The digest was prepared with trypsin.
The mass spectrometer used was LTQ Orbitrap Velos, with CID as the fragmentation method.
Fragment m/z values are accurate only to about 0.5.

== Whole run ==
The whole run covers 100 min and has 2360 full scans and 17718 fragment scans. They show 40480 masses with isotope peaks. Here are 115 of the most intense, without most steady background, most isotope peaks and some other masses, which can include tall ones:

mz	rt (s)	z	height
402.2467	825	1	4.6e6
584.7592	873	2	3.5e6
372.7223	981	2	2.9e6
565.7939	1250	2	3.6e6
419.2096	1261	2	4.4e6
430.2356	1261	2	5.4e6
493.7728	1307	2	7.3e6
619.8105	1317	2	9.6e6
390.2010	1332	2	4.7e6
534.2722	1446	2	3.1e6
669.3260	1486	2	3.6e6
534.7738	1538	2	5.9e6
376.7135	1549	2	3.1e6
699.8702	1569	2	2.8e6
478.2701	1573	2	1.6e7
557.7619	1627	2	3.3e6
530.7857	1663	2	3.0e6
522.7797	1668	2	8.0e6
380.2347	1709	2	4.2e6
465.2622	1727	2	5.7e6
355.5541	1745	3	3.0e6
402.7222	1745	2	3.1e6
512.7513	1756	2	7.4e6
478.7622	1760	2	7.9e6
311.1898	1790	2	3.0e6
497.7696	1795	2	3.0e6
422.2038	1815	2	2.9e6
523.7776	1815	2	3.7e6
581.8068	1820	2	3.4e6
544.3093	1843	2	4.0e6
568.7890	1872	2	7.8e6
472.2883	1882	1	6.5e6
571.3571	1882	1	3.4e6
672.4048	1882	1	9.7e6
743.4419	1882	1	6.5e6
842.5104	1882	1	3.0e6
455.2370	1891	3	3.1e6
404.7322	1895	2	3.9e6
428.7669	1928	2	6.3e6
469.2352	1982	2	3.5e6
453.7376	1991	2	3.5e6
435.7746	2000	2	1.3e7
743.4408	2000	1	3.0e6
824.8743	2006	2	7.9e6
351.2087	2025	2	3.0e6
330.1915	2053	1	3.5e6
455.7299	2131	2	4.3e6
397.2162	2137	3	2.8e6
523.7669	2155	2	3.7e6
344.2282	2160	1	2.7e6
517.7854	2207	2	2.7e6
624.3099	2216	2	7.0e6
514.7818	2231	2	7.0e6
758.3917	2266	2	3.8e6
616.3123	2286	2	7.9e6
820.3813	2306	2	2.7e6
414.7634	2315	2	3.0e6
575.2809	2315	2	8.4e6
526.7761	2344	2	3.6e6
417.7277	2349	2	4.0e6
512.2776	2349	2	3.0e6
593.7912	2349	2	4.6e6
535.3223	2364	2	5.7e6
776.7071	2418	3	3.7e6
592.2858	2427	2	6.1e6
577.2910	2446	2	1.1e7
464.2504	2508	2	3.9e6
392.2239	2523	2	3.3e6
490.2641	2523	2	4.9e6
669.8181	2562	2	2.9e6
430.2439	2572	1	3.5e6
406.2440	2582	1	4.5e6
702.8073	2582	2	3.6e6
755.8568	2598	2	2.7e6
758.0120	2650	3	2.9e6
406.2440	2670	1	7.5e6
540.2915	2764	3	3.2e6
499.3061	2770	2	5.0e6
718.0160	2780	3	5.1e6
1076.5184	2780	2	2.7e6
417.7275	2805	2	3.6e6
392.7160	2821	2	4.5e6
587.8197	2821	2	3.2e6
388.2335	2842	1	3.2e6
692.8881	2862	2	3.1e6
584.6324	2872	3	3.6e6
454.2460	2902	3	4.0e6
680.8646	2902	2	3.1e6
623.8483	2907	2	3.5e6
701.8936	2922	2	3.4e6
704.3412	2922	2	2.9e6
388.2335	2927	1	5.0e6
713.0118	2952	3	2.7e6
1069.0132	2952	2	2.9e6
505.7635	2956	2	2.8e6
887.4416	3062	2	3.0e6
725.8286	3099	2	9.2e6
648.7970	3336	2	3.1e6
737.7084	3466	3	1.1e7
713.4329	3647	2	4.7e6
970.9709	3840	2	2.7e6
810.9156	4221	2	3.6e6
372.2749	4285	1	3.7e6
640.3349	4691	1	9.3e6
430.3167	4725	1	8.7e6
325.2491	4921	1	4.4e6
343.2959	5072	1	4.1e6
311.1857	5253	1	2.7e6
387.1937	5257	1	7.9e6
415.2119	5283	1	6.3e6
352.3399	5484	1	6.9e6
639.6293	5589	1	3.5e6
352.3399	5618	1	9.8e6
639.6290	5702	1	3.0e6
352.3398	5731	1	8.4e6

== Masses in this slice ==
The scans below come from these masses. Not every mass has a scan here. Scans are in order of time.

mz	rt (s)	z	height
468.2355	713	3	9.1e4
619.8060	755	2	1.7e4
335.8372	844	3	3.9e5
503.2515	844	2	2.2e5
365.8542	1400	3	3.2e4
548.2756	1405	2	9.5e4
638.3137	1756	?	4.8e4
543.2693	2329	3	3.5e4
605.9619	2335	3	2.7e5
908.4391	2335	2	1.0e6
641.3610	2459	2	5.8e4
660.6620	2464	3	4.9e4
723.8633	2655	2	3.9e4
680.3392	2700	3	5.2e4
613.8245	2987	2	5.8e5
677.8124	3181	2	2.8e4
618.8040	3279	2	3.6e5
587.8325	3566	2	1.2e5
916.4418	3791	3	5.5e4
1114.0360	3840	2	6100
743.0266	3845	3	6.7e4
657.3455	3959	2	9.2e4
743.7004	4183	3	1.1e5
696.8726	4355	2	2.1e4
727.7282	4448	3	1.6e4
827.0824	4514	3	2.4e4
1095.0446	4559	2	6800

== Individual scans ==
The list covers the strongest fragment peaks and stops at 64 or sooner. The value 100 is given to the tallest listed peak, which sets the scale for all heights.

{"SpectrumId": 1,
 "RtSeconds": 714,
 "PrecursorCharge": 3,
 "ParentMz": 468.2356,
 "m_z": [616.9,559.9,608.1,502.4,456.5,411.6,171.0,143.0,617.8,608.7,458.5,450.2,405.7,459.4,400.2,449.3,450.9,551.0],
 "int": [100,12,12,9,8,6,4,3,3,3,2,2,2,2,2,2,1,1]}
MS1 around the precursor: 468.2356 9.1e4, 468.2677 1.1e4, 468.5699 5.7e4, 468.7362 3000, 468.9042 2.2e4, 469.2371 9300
Match: GLNDGANAGDDKKK (confidence 0.60)
Fragment ions: 171.0 = b2+, 411.6 = y12+++, 502.4 = y10++, 559.9 = y11++, 608.1 = y12-H2O++, 616.9 = y12++

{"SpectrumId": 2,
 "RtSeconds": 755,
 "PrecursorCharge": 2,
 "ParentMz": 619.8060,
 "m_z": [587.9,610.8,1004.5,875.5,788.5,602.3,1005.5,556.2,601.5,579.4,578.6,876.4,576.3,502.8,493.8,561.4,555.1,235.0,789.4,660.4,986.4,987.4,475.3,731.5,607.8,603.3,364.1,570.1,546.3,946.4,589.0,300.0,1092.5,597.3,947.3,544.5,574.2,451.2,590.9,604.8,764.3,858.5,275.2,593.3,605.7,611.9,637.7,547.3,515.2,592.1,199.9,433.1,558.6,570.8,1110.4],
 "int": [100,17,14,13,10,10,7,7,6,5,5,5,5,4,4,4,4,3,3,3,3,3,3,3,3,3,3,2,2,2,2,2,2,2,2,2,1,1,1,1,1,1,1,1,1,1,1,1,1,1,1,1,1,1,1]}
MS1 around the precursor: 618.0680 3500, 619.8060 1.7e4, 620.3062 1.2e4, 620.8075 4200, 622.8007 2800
Match: SM[Oxidation]ESGANASLKK (confidence 0.99)
Fragment ions: 235.0 = b2+, 275.2 = y2+, 364.1 = b3+, 475.3 = y4+, 493.8 = y10-H2O++, 502.8 = y10++, 546.3 = y5+, 547.3 = y5+ 13C, 576.3 = y11++, 610.8 = parent-H2O++, 660.4 = y6+, 731.5 = y7+, 764.3 = b8+, 788.5 = y8+, 789.4 = y8+ 13C, 875.5 = y9+, 876.4 = y9+ 13C, 946.4 = b10-H2O+, 986.4 = y10-H2O+, 1004.5 = y10+, 1005.5 = y10+ 13C, 1092.5 = b11+

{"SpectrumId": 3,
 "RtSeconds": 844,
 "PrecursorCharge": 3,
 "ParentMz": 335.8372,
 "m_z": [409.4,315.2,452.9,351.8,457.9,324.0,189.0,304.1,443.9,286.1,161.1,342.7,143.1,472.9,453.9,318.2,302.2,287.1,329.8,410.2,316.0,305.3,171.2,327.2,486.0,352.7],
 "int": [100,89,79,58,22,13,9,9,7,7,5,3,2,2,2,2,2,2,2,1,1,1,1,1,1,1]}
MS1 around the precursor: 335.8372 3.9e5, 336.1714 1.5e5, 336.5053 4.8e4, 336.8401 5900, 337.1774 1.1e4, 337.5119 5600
Match: TSDERLER (confidence 0.99)
Fragment ions: 161.1 = a2+, 189.0 = b2+, 302.2 = y7+++, 304.1 = y2+ or b3+, 351.8 = y5++ or b6++, 409.4 = y6++, 452.9 = y7++

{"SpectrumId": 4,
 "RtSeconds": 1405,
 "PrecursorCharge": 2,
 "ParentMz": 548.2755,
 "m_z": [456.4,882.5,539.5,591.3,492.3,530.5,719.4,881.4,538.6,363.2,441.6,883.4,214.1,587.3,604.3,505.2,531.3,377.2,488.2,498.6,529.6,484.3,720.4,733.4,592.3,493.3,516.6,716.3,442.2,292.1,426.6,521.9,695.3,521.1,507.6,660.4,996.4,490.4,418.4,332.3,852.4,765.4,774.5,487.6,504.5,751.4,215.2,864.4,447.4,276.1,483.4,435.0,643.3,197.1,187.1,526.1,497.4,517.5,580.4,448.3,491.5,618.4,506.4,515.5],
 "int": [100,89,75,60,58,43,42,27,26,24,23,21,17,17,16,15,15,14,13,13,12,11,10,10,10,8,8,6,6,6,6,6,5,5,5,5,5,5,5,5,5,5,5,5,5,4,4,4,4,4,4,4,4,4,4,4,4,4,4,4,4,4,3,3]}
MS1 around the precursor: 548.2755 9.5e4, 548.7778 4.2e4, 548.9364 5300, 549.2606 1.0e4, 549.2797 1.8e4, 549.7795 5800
Match: VNYQVESTR (confidence 0.99)
Fragment ions: 197.1 = b2-NH3+, 214.1 = b2+, 276.1 = y2+, 363.2 = y3+, 377.2 = b3+, 441.6 = y7++, 488.2 = b4-NH3+, 492.3 = y4+, 493.3 = y4+ 13C, 498.6 = y8++, 505.2 = b4+, 506.4 = b4+ 13C, 539.5 = parent-H2O++, 587.3 = b5-NH3+, 591.3 = y5+, 592.3 = y5+ 13C, 604.3 = b5+, 716.3 = b6-NH3+, 719.4 = y6+, 720.4 = y6+ 13C, 733.4 = b6+, 864.4 = y7-H2O+, 882.5 = y7+, 883.4 = y7+ 13C, 996.4 = y8+

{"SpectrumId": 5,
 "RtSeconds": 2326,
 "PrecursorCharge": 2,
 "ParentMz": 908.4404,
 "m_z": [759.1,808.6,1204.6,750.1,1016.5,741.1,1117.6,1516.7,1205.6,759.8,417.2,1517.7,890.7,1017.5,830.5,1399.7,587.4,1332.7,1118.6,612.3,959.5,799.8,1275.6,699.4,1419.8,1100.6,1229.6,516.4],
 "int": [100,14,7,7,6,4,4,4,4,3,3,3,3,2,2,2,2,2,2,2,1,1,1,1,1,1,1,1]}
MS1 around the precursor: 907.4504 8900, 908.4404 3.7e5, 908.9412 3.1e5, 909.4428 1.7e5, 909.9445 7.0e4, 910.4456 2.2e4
Match: AEVPSGASTGENEAVELR (confidence 0.99)
Fragment ions: 417.2 = y3+, 516.4 = y4+, 587.4 = y5+, 612.3 = b7+, 750.1 = y15-H2O++, 759.1 = y15++, 808.6 = y16++, 830.5 = y7+, 959.5 = y8+, 1016.5 = y9+, 1017.5 = y9+ 13C, 1117.6 = y10+, 1118.6 = y10+ 13C, 1204.6 = y11+, 1205.6 = y11+ 13C, 1229.6 = b13+, 1332.7 = y13+, 1399.7 = b15+, 1419.8 = y14+, 1516.7 = y15+, 1517.7 = y15+ 13C

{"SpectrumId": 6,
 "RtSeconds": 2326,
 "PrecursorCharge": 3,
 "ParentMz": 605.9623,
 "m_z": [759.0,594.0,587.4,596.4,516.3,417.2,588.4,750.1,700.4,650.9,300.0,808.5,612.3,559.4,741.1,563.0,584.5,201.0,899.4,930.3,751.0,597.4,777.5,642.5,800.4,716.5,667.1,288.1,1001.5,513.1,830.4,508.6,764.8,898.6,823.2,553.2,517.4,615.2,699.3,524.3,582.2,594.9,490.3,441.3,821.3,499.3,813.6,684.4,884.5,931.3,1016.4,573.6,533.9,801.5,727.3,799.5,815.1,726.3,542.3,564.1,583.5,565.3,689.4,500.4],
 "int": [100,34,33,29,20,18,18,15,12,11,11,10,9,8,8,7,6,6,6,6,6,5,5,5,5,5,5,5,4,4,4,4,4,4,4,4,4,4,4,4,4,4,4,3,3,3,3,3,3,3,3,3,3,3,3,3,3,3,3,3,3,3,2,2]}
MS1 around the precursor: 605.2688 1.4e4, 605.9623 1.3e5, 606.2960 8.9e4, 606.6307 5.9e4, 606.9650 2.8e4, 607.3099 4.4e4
The same neutral mass as scan 5, in a different charge state and at about the same time. The peaks in common include scan 5's b7+, y3+, y4+, y5+, y7+, y9+, y15++ and y16++.
Match: AEVPSGASTGENEAVELR (confidence 0.99)
Fragment ions: 201.0 = b2+, 288.1 = y2+, 300.0 = b3+, 417.2 = y3+, 499.3 = y4-NH3+, 516.3 = y4+, 517.4 = y4+ 13C, 559.4 = y10++, 587.4 = y5+, 594.0 = y11-H2O++, 612.3 = b7+, 650.9 = b14++, 699.3 = b8+, 700.4 = b15++, 716.5 = y6+, 750.1 = y15-H2O++, 759.0 = y15++, 764.8 = b16++, 800.4 = b9+, 801.5 = b9+ 13C, 808.5 = y16++, 830.4 = y7+, 1016.4 = y9+

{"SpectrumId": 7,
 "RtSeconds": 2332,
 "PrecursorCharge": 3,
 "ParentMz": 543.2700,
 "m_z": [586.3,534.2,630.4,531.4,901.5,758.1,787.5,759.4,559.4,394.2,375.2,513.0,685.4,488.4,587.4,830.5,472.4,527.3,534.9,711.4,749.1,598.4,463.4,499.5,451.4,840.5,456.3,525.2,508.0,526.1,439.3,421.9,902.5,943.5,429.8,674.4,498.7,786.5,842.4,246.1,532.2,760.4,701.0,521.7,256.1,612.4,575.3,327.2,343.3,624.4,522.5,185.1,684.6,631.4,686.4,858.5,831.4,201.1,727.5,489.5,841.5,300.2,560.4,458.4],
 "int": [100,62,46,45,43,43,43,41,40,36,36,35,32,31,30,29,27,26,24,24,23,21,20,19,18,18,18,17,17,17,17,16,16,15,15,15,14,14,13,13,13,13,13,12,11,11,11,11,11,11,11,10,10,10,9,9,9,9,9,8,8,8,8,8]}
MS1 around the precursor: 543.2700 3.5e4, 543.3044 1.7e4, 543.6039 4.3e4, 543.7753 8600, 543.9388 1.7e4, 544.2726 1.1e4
Match: INRVEDDTVFYEK (confidence 0.99)
Fragment ions: 394.2 = y6++, 421.9 = b7++, 439.3 = y3+, 451.4 = y7++, 463.4 = b8-H2O++, 472.4 = b8++, 513.0 = b9-H2O++, 586.3 = y4+, 587.4 = y4+ 13C, 612.4 = b5+, 685.4 = y5+, 686.4 = y5+ 13C, 701.0 = y11++, 727.5 = b6+, 758.1 = y12++, 786.5 = y6+, 842.4 = b7+, 901.5 = y7+, 902.5 = y7+ 13C, 943.5 = b8+

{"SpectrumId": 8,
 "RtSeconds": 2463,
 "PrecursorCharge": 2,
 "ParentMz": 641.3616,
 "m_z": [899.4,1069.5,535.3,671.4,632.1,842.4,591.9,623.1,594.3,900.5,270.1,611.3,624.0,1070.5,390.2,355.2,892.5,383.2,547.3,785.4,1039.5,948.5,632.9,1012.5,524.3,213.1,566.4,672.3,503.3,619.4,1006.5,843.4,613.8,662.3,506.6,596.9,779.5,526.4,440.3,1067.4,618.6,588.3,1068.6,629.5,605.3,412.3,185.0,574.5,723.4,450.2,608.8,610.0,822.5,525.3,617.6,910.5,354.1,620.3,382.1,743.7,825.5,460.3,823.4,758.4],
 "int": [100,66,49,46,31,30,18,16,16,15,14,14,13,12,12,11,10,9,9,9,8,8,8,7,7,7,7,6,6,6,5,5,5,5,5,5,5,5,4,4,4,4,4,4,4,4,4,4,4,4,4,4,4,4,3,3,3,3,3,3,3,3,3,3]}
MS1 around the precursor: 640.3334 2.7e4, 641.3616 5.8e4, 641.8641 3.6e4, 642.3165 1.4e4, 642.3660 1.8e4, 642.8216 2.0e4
Match: VIGLGGNPALNEK (confidence 0.99)
Fragment ions: 213.1 = b2+, 270.1 = b3+, 355.2 = a4+, 383.2 = b4+, 390.2 = y3+, 412.3 = a5+, 440.3 = b5+, 450.2 = y9++, 503.3 = y4+, 535.3 = y11++, 591.9 = y12++, 594.3 = b7-NH3+, 611.3 = b7+, 632.1 = parent-H2O++, 671.4 = y6+, 672.3 = y6+ 13C, 779.5 = b9+, 785.4 = y7+, 825.5 = y8-NH3+, 842.4 = y8+, 843.4 = y8+ 13C, 892.5 = b10+, 899.4 = y9+, 900.5 = y9+ 13C, 1006.5 = b11+, 1012.5 = y10+, 1069.5 = y11+, 1070.5 = y11+ 13C

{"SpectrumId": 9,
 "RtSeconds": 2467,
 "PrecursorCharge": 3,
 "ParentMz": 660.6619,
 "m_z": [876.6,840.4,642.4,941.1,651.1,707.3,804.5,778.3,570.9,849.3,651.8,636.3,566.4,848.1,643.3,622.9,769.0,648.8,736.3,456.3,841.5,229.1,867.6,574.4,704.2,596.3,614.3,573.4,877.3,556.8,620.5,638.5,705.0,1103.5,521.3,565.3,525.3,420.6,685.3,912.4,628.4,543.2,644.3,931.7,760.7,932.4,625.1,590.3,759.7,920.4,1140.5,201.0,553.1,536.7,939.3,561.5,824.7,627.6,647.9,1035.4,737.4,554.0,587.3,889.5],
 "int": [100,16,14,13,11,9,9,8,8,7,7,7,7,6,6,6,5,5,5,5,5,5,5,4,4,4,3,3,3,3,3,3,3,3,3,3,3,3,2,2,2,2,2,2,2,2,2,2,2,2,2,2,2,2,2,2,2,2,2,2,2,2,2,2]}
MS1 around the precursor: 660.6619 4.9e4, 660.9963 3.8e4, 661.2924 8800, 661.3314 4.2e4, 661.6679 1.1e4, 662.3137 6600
Match: IDGSAEAPHYVPGDDPIVK (confidence 0.99)
Fragment ions: 456.3 = y4+, 521.3 = b10++, 570.9 = b11++, 573.4 = b6+, 620.5 = y11++, 769.0 = y14++, 804.5 = y15++, 840.4 = y8+, 841.5 = y8+ 13C, 848.1 = y16++, 876.6 = y17++, 1140.5 = b11+

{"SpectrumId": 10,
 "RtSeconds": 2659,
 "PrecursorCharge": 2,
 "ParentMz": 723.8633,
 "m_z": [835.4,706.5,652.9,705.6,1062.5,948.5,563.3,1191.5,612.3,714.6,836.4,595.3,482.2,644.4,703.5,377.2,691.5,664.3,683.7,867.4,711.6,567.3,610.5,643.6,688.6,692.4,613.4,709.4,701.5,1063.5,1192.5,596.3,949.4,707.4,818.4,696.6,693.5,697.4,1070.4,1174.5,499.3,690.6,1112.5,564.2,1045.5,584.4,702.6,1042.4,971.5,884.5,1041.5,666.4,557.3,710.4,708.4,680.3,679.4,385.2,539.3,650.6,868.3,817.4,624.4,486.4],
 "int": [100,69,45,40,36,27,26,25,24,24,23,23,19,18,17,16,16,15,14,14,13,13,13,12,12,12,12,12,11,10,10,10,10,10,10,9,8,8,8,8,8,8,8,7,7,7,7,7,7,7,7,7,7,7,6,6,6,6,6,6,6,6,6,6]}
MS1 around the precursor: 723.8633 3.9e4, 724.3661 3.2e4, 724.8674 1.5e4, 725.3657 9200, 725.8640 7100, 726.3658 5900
Match: AAIENLNGTWTEK (confidence 0.99)
Fragment ions: 377.2 = y3+, 385.2 = b4+, 482.2 = b5-NH3+, 499.3 = b5+, 563.3 = y4+, 564.2 = y4+ 13C, 584.4 = a6+, 595.3 = b6-NH3+, 612.3 = b6+, 613.4 = b6+ 13C, 652.9 = y11++, 664.3 = y5+, 679.4 = y12-H2O++, 688.6 = y12++, 709.4 = b7-NH3+, 710.4 = b7-NH3+ 13C, 817.4 = y7-H2O+, 835.4 = y7+, 836.4 = y7+ 13C, 867.4 = b9-NH3+, 868.3 = b9-NH3+ 13C, 884.5 = b9+, 948.5 = y8+, 949.4 = y8+ 13C, 1045.5 = y9-NH3+, 1062.5 = y9+, 1063.5 = y9+ 13C, 1070.4 = b10+, 1174.5 = y10-NH3+, 1191.5 = y10+, 1192.5 = y10+ 13C

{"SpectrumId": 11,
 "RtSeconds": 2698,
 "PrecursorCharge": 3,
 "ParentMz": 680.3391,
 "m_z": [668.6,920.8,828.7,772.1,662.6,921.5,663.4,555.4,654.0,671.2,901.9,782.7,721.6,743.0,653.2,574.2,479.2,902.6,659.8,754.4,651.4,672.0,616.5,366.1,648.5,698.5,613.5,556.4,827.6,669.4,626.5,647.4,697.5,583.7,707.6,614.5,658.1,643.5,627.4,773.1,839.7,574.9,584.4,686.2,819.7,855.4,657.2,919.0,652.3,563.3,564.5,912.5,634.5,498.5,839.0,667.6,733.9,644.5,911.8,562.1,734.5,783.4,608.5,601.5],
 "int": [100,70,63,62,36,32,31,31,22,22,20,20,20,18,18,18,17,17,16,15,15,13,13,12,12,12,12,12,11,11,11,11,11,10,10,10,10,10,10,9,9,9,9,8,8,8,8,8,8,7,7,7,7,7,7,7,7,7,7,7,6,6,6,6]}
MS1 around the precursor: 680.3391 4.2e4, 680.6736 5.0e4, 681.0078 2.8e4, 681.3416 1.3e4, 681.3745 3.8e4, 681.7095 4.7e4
Match: M[Oxidation]AFITAGM[Oxidation]GGGTGTGAAPVIAR (confidence 0.90)
Fragment ions: 366.1 = b3+, 479.2 = b4+, 498.5 = y11-H2O++, 555.4 = y5+, 556.4 = y5+ 13C, 626.5 = y6+, 643.5 = b14++, 651.4 = b6+, 652.3 = b6+ 13C, 697.5 = y7+, 707.6 = b16++, 733.9 = b17-H2O++, 743.0 = b17++, 754.4 = y8+, 855.4 = y9+ or b8+, 912.5 = y10+

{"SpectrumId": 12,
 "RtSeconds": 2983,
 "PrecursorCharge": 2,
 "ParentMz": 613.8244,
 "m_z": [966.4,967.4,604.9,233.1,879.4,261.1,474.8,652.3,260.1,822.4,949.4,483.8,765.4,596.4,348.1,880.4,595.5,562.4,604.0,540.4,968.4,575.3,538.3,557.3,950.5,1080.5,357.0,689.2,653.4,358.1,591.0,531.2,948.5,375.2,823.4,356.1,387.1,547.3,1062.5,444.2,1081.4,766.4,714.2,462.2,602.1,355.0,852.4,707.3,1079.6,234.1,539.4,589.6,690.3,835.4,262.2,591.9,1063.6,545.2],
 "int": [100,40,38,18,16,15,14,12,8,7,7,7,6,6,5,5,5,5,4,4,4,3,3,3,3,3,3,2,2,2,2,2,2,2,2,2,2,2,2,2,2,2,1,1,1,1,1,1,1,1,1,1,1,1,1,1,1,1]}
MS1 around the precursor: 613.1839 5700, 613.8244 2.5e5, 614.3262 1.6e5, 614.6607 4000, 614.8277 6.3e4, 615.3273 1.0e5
Match: FLSGGINYDIK (confidence 0.99)
Fragment ions: 233.1 = a2+, 260.1 = y2+, 261.1 = b2+, 348.1 = b3+, 375.2 = y3+, 462.2 = b5+, 474.8 = y9-H2O++, 483.8 = y9++, 538.3 = y4+, 539.4 = y4+ 13C, 540.4 = y10++, 557.3 = b6-H2O+, 575.3 = b6+, 604.9 = parent-H2O++, 652.3 = y5+, 653.4 = y5+ 13C, 689.2 = b7+, 690.3 = b7+ 13C, 765.4 = y6+, 766.4 = y6+ 13C, 822.4 = y7+, 823.4 = y7+ 13C, 852.4 = b8+, 879.4 = y8+, 880.4 = y8+ 13C, 948.5 = y9-H2O+, 966.4 = y9+, 1080.5 = b10+, 1081.4 = b10+ 13C

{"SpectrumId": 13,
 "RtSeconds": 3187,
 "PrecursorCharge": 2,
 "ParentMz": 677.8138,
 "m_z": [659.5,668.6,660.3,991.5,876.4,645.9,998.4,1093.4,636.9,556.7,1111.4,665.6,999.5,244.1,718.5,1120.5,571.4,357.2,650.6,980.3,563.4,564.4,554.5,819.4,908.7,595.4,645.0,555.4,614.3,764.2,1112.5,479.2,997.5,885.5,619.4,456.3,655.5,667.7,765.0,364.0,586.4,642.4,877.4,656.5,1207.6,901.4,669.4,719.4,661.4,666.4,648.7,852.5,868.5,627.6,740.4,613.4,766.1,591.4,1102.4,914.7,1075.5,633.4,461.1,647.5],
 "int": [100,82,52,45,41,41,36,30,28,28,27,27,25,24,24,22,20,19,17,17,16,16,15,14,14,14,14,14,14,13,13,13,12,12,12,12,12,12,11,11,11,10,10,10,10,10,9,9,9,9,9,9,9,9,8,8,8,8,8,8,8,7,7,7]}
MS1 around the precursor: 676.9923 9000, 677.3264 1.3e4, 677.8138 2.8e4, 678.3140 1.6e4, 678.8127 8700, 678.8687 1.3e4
Match: M[Oxidation]SEDGTFDVLPK (confidence 0.99)
Fragment ions: 244.1 = y2+, 357.2 = y3+, 364.0 = b3+, 456.3 = y4+, 461.1 = b4-H2O+, 479.2 = b4+, 571.4 = y5+, 668.6 = parent-H2O++, 718.5 = y6+, 719.4 = y6+ 13C, 819.4 = y7+, 876.4 = y8+, 877.4 = y8+ 13C, 980.3 = b9-H2O+, 991.5 = y9+, 998.4 = b9+, 999.5 = b9+ 13C, 1093.4 = b10-H2O+, 1102.4 = y10-H2O+, 1111.4 = b10+, 1112.5 = b10+ 13C, 1120.5 = y10+, 1207.6 = y11+

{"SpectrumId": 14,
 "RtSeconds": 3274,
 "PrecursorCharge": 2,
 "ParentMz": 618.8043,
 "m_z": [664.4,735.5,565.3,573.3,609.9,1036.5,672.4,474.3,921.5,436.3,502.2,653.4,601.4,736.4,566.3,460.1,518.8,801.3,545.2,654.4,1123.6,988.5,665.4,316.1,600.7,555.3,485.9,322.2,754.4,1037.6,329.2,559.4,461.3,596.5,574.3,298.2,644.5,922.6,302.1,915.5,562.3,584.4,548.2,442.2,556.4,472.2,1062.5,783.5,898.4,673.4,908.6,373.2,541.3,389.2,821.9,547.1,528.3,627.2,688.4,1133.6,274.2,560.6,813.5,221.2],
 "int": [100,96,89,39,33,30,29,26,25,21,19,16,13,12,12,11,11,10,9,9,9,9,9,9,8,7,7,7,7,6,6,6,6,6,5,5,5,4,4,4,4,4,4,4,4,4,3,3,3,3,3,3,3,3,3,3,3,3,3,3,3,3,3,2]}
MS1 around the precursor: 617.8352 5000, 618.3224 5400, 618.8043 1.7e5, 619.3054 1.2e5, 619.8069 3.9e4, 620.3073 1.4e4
Match: LSDWAVENFR (confidence 0.99)
Fragment ions: 298.2 = b3-H2O+, 316.1 = b3+, 322.2 = y2+, 436.3 = y3+, 474.3 = a4+, 502.2 = b4+, 518.8 = y8++, 548.2 = y4-NH3+, 555.3 = b5-H2O+, 556.4 = b5-H2O+ 13C, 562.3 = y9++, 565.3 = y4+, 566.3 = y4+ 13C, 573.3 = b5+, 574.3 = b5+ 13C, 609.9 = parent-H2O++, 664.4 = y5+, 665.4 = y5+ 13C, 672.4 = b6+, 673.4 = b6+ 13C, 735.5 = y6+, 736.4 = y6+ 13C, 783.5 = b7-H2O+, 801.3 = b7+, 898.4 = b8-NH3+, 915.5 = b8+, 921.5 = y7+, 922.6 = y7+ 13C, 1036.5 = y8+, 1037.6 = y8+ 13C, 1062.5 = b9+, 1123.6 = y9+

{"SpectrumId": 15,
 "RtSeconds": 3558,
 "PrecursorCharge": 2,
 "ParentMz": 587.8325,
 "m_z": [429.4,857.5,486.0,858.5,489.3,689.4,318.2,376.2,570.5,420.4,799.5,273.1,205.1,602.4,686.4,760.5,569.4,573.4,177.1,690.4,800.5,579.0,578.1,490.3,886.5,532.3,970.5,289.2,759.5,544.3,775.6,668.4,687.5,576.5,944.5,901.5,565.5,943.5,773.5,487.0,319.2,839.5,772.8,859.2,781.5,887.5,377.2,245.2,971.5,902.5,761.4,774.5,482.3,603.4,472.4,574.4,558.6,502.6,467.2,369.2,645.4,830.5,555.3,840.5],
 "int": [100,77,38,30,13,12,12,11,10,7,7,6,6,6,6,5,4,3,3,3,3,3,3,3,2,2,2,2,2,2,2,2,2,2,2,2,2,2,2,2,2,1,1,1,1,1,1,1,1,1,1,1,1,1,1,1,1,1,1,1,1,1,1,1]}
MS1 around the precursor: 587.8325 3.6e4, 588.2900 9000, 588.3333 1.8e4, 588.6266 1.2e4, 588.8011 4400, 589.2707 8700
Match: GFLPASLISNR (confidence 0.99)
Fragment ions: 177.1 = a2+, 205.1 = b2+, 289.2 = y2+, 318.2 = b3+, 376.2 = y3+, 377.2 = y3+ 13C, 429.4 = y8++, 486.0 = y9++, 489.3 = y4+, 490.3 = y4+ 13C, 573.4 = b6+, 574.4 = b6+ 13C, 579.0 = parent-H2O++, 602.4 = y5+, 603.4 = y5+ 13C, 668.4 = b7-H2O+, 686.4 = b7+, 687.5 = b7+ 13C, 689.4 = y6+, 690.4 = y6+ 13C, 760.5 = y7+, 761.4 = y7+ 13C, 799.5 = b8+, 800.5 = b8+ 13C, 857.5 = y8+, 858.5 = y8+ 13C, 886.5 = b9+, 887.5 = b9+ 13C, 970.5 = y9+, 971.5 = y9+ 13C

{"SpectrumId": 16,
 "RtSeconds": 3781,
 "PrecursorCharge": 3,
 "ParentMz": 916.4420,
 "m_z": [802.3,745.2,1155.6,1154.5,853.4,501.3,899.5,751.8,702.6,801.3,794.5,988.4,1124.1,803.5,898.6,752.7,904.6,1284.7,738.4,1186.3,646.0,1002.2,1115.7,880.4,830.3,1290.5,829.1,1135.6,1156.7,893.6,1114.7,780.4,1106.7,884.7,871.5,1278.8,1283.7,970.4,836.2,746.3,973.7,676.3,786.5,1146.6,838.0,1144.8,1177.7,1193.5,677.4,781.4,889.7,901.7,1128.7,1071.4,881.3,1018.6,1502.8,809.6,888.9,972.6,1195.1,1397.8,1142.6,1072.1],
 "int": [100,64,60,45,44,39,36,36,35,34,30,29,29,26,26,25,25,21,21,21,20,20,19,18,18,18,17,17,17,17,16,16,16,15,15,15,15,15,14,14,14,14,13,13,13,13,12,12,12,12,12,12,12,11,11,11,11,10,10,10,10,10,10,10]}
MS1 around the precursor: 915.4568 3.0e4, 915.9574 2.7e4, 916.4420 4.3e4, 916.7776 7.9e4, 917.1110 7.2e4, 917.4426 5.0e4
Match: NMVTGAAQM[Oxidation]DGAILVVAATDGPM[Oxidation]PQTR (confidence 0.35); else NM[Oxidation]VTGAAQMDGAILVVAATDGPM[Oxidation]PQTR (confidence 0.15); else NM[Oxidation]ITGAAQMDGAILVVSDADGPMPQTK (confidence 0.05)
Fragment ions, taking the likeliest candidate: 501.3 = y4+, 745.2 = y6+, 746.3 = y6+ 13C, 794.5 = b16++, 802.3 = y7+, 803.5 = y7+ 13C, 973.7 = b20++, 988.4 = y19++, 1002.2 = b21++, 1018.6 = y9+, 1071.4 = y10-H2O+, 1124.1 = b23++

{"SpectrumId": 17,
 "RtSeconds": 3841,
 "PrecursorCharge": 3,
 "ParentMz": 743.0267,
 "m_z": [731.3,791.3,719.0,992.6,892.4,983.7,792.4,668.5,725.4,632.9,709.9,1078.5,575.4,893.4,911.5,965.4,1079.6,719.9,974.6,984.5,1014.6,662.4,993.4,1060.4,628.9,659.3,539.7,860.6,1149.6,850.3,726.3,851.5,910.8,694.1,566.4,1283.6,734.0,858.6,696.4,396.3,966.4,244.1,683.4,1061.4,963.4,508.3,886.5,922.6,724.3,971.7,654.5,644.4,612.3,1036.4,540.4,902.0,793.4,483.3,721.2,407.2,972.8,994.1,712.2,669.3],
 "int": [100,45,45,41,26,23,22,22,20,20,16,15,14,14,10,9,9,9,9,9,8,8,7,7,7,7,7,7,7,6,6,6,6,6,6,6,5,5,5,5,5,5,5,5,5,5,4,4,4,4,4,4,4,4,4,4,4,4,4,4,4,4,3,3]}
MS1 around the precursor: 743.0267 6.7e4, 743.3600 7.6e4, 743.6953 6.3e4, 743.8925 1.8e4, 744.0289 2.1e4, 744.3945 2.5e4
Match: EHVQGDAIDLADATPWTYPK (confidence 0.99)
Fragment ions: 244.1 = y2+, 396.3 = y6++, 407.2 = y3+, 483.3 = b9++, 508.3 = y4+, 575.4 = y10++ or b11++, 632.9 = b12++, 668.5 = b13++, 709.9 = b14-H2O++, 719.0 = b14++, 791.3 = y6+, 792.4 = y6+ 13C, 850.3 = b8+, 892.4 = y7+, 893.4 = y7+ 13C, 963.4 = y8+, 965.4 = b9+, 966.4 = b9+ 13C, 983.7 = b18-H2O++, 992.6 = b18++, 1078.5 = y9+ or b10+

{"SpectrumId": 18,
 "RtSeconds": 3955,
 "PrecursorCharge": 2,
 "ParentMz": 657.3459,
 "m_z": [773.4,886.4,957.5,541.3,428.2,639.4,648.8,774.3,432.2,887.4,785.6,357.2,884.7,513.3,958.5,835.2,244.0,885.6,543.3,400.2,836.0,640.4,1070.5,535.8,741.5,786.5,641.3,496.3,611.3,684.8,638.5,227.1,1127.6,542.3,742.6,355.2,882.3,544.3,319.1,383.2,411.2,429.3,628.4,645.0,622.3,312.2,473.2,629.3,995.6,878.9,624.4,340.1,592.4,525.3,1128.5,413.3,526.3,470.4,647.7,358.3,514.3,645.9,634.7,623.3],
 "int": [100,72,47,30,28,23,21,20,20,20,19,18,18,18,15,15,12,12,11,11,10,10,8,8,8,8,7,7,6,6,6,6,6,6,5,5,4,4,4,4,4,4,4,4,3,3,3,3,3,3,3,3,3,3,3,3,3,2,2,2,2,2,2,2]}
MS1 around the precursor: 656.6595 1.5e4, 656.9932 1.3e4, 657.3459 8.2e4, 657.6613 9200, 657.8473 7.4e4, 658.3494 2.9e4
Match: WGLAIDPELGSR (confidence 0.99)
Fragment ions: 244.0 = b2+, 319.1 = y3+, 357.2 = b3+, 358.3 = b3+ 13C, 400.2 = a4+, 428.2 = b4+, 429.3 = b4+ 13C, 432.2 = y4+, 513.3 = a5+, 535.8 = y10++, 541.3 = b5+, 542.3 = b5+ 13C, 543.3 = y5-H2O+, 628.4 = a6+, 773.4 = y7+, 774.3 = y7+ 13C, 882.3 = b8+, 886.4 = y8+, 887.4 = y8+ 13C, 957.5 = y9+, 958.5 = y9+ 13C, 995.6 = b9+, 1070.5 = y10+, 1127.6 = y11+, 1128.5 = y11+ 13C

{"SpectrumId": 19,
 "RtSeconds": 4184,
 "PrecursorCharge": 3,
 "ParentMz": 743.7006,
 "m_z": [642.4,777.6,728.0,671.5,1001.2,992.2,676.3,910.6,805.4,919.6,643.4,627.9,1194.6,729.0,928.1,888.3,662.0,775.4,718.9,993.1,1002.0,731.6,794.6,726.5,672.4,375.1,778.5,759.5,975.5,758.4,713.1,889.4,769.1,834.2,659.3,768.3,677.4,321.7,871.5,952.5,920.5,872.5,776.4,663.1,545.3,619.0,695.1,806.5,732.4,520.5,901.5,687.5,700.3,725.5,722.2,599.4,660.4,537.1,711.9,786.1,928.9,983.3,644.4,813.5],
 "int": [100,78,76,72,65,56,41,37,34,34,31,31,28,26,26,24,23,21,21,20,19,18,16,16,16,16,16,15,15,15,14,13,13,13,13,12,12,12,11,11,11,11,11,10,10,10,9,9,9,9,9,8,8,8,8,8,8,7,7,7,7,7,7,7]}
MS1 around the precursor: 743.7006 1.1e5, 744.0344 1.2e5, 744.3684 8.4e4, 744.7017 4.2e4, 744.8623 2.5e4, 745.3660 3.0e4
Match: DLYGNIVLSGGSTM[Oxidation]FPSIADR (confidence 0.99)
Fragment ions: 545.3 = b11++ or b5-H2O+, 599.4 = y11++, 627.9 = y12++, 659.3 = b6-NH3+, 671.5 = y13++, 676.3 = b6+, 677.4 = b6+ 13C, 713.1 = b14++, 728.0 = y14++, 758.4 = b7-NH3+, 775.4 = b7+, 776.4 = b7+ 13C, 777.6 = y15++, 805.4 = y7+, 806.5 = y7+ 13C, 834.2 = y16++, 871.5 = b8-NH3+, 888.3 = b8+, 889.4 = b8+ 13C, 919.6 = y18++, 952.5 = y8+, 975.5 = b9+, 1001.2 = y19++

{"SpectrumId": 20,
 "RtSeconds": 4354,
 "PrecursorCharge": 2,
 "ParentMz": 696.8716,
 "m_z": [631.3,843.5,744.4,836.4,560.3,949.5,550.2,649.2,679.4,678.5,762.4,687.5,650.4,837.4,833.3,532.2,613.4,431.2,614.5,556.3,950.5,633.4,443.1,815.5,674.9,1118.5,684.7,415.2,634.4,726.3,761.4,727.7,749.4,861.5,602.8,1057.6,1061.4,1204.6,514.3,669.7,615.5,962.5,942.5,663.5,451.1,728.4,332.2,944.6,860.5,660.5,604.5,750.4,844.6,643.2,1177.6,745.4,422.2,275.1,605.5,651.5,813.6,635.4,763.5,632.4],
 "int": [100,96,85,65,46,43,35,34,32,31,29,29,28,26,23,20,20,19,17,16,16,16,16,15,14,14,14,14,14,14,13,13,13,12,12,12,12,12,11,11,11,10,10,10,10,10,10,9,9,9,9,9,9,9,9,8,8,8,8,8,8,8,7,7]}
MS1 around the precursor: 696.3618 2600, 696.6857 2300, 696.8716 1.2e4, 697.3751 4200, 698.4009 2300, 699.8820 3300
Match: STFDVVLAEVGGAK (confidence 0.99)
Fragment ions: 275.1 = y3+, 332.2 = y4+, 422.2 = y9++, 431.2 = y5+, 451.1 = b4+, 532.2 = b5-H2O+, 550.2 = b5+, 560.3 = y6+, 602.8 = y12++, 631.3 = y7+, 632.4 = y7+ 13C, 649.2 = b6+, 726.3 = y8-H2O+, 744.4 = y8+, 745.4 = y8+ 13C, 762.4 = b7+, 763.5 = b7+ 13C, 815.5 = b8-H2O+, 833.3 = b8+, 843.5 = y9+, 844.6 = y9+ 13C, 942.5 = y10+, 962.5 = b9+, 1057.6 = y11+, 1061.4 = b10+, 1118.5 = b11+, 1204.6 = y12+

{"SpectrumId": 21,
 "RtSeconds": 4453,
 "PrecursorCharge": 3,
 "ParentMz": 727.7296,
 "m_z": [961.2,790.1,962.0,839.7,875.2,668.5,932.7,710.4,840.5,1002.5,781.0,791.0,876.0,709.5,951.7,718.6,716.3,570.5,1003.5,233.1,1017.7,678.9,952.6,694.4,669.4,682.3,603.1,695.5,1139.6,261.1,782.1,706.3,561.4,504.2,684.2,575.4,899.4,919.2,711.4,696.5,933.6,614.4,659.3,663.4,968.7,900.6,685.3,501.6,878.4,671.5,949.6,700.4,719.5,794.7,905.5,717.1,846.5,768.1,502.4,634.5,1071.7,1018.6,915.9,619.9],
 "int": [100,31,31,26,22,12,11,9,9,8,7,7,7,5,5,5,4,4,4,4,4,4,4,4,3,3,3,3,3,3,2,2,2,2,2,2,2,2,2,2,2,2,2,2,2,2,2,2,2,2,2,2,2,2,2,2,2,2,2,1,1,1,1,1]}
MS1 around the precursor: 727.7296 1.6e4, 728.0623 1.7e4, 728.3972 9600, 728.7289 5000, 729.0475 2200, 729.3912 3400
Match: FLGDAVENPVHPFVTILGGAK (confidence 0.99)
Fragment ions: 233.1 = a2+, 261.1 = b2+, 504.2 = b5+, 561.4 = y11-H2O++, 570.5 = y11++, 575.4 = a6+, 603.1 = b6+, 668.5 = y13++, 678.9 = y20+++, 781.0 = y15-H2O++, 790.1 = y15++, 839.7 = y16++, 875.2 = y17++, 932.7 = y18++, 961.2 = y19++, 1002.5 = y10+, 1003.5 = y10+ 13C, 1017.7 = y20++, 1139.6 = y11+

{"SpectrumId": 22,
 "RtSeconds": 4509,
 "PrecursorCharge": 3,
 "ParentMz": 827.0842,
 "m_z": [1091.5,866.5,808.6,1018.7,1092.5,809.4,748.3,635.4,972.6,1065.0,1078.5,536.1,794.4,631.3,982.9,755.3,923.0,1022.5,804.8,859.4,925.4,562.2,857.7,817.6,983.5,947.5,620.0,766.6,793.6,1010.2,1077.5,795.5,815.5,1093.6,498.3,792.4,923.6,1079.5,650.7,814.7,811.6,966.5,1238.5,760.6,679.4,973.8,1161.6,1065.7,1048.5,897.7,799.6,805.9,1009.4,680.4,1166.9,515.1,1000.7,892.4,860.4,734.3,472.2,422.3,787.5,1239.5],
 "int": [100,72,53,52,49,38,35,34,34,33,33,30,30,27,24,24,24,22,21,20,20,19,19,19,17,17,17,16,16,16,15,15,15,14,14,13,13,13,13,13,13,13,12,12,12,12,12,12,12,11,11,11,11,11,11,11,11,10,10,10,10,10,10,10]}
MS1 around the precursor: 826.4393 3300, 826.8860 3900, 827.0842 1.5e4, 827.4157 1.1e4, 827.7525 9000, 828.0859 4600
Match: TNDIAGDGTTTATVLTQAIVNAGM[Oxidation]K (confidence 0.90)
Fragment ions: 422.3 = y4+, 515.1 = b5+, 536.1 = y5+, 635.4 = y6+, 748.3 = y7+, 866.5 = b18++, 923.0 = b19++, 947.5 = y9+, 972.6 = b20++, 982.9 = y20++, 1018.7 = y21++, 1048.5 = y10+, 1065.0 = b22++, 1161.6 = y11+

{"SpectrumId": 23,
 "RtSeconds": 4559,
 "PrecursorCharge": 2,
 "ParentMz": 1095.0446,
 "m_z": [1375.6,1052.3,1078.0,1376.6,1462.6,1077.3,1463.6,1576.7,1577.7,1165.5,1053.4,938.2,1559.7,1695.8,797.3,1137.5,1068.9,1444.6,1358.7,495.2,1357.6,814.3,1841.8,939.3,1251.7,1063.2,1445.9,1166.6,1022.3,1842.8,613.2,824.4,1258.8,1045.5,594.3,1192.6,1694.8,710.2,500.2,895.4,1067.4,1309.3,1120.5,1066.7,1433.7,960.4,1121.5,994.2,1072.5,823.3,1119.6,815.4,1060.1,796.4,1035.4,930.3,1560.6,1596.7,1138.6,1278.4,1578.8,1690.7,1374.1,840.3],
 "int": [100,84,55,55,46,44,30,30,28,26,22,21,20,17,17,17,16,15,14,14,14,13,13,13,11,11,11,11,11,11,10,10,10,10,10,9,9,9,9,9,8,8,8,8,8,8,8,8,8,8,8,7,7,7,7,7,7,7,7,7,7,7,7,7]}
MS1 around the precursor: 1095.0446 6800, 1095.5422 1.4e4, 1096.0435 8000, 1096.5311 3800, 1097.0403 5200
Match: AIEDALNSPLLNDNDVFNSK (confidence 0.99)
Fragment ions: 495.2 = y4+, 500.2 = b5+, 594.3 = y5+, 613.2 = b6+, 710.2 = b7-NH3+, 796.4 = b8-H2O+, 797.3 = b8-NH3+, 814.3 = b8+, 815.4 = b8+ 13C, 823.3 = y7+, 938.2 = y8+, 939.3 = y8+ 13C, 1035.4 = y9-NH3+, 1052.3 = y9+, 1053.4 = y9+ 13C, 1119.6 = b11-H2O+, 1120.5 = b11-NH3+, 1137.5 = b11+, 1138.6 = b11+ 13C, 1165.5 = y10+, 1166.6 = y10+ 13C, 1251.7 = b12+, 1278.4 = y11+, 1357.6 = y12-H2O+, 1375.6 = y12+, 1376.6 = y12+ 13C, 1444.6 = y13-H2O+, 1462.6 = y13+, 1559.7 = y14-NH3+, 1560.6 = y14-NH3+ 13C, 1576.7 = y14+, 1694.8 = b16+, 1841.8 = b17+, 1842.8 = b17+ 13C

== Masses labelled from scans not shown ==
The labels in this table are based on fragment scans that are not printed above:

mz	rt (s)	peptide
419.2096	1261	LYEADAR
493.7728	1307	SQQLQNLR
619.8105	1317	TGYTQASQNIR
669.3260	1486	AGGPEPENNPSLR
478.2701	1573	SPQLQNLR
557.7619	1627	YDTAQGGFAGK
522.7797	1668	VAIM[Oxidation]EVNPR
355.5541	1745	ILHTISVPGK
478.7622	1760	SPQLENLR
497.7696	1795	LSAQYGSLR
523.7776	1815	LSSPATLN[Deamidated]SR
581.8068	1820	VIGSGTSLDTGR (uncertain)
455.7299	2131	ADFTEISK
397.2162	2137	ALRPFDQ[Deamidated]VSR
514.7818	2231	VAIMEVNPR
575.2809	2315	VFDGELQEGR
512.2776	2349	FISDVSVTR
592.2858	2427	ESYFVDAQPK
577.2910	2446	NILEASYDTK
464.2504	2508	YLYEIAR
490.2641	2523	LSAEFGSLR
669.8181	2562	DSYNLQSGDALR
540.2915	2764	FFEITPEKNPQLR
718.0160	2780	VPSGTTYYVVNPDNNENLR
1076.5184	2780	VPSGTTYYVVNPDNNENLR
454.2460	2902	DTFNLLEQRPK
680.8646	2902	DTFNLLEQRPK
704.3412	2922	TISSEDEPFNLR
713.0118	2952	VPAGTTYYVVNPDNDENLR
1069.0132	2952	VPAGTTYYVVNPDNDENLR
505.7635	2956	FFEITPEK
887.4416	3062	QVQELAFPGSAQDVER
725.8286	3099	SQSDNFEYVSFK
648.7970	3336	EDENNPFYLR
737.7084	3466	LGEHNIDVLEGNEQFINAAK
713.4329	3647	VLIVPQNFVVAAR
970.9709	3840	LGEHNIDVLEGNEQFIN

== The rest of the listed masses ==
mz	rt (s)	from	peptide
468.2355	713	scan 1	GLNDGANAGDDKKK (uncertain)
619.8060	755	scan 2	SM[Oxidation]ESGANASLKK
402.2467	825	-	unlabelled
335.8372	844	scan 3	TSDERLER
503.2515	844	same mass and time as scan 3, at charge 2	TSDERLER
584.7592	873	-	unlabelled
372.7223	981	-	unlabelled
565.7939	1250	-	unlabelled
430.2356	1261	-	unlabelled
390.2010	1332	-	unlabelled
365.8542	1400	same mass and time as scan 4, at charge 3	VNYQVESTR
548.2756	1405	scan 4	VNYQVESTR
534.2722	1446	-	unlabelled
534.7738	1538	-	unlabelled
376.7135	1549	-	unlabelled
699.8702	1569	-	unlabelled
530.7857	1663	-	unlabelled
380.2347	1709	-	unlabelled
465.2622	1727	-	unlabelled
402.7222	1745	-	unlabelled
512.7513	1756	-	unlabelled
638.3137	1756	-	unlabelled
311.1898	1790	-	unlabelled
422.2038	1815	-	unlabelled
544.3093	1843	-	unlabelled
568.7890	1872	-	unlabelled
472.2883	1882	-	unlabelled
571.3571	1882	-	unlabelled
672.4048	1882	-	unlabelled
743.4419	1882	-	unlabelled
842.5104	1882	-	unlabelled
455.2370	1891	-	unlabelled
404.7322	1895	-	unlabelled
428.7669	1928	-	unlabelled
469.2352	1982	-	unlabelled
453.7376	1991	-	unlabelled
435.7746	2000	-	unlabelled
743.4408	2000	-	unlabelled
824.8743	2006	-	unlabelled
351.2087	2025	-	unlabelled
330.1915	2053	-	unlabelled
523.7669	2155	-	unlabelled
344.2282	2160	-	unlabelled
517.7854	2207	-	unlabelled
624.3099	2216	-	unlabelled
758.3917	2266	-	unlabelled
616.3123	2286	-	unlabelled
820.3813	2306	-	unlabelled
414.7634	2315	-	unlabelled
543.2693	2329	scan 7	INRVEDDTVFYEK
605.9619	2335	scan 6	AEVPSGASTGENEAVELR
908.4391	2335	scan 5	AEVPSGASTGENEAVELR
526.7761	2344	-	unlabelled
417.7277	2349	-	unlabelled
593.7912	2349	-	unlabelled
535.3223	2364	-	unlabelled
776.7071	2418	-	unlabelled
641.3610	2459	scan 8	VIGLGGNPALNEK
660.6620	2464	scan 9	IDGSAEAPHYVPGDDPIVK
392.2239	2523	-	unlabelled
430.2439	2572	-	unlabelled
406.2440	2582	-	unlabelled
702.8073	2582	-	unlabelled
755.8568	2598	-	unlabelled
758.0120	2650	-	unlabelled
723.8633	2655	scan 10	AAIENLNGTWTEK
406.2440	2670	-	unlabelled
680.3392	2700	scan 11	M[Oxidation]AFITAGM[Oxidation]GGGTGTGAAPVIAR
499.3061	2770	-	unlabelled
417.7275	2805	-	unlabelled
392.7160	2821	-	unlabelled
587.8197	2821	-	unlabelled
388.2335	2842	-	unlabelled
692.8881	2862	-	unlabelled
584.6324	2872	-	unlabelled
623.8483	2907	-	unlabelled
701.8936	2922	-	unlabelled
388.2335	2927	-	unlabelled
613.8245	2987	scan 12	FLSGGINYDIK
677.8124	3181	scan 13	M[Oxidation]SEDGTFDVLPK
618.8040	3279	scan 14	LSDWAVENFR
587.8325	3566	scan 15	GFLPASLISNR
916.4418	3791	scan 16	NMVTGAAQM[Oxidation]DGAILVVAATDGPM[Oxidation]PQTR (only a guess)
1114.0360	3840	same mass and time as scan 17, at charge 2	EHVQGDAIDLADATPWTYPK
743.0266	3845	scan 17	EHVQGDAIDLADATPWTYPK
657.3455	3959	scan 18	WGLAIDPELGSR
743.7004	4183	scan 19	DLYGNIVLSGGSTM[Oxidation]FPSIADR
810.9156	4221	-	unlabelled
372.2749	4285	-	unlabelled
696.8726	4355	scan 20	STFDVVLAEVGGAK
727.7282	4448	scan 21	FLGDAVENPVHPFVTILGGAK
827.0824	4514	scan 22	TNDIAGDGTTTATVLTQAIVNAGM[Oxidation]K
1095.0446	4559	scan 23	AIEDALNSPLLNDNDVFNSK
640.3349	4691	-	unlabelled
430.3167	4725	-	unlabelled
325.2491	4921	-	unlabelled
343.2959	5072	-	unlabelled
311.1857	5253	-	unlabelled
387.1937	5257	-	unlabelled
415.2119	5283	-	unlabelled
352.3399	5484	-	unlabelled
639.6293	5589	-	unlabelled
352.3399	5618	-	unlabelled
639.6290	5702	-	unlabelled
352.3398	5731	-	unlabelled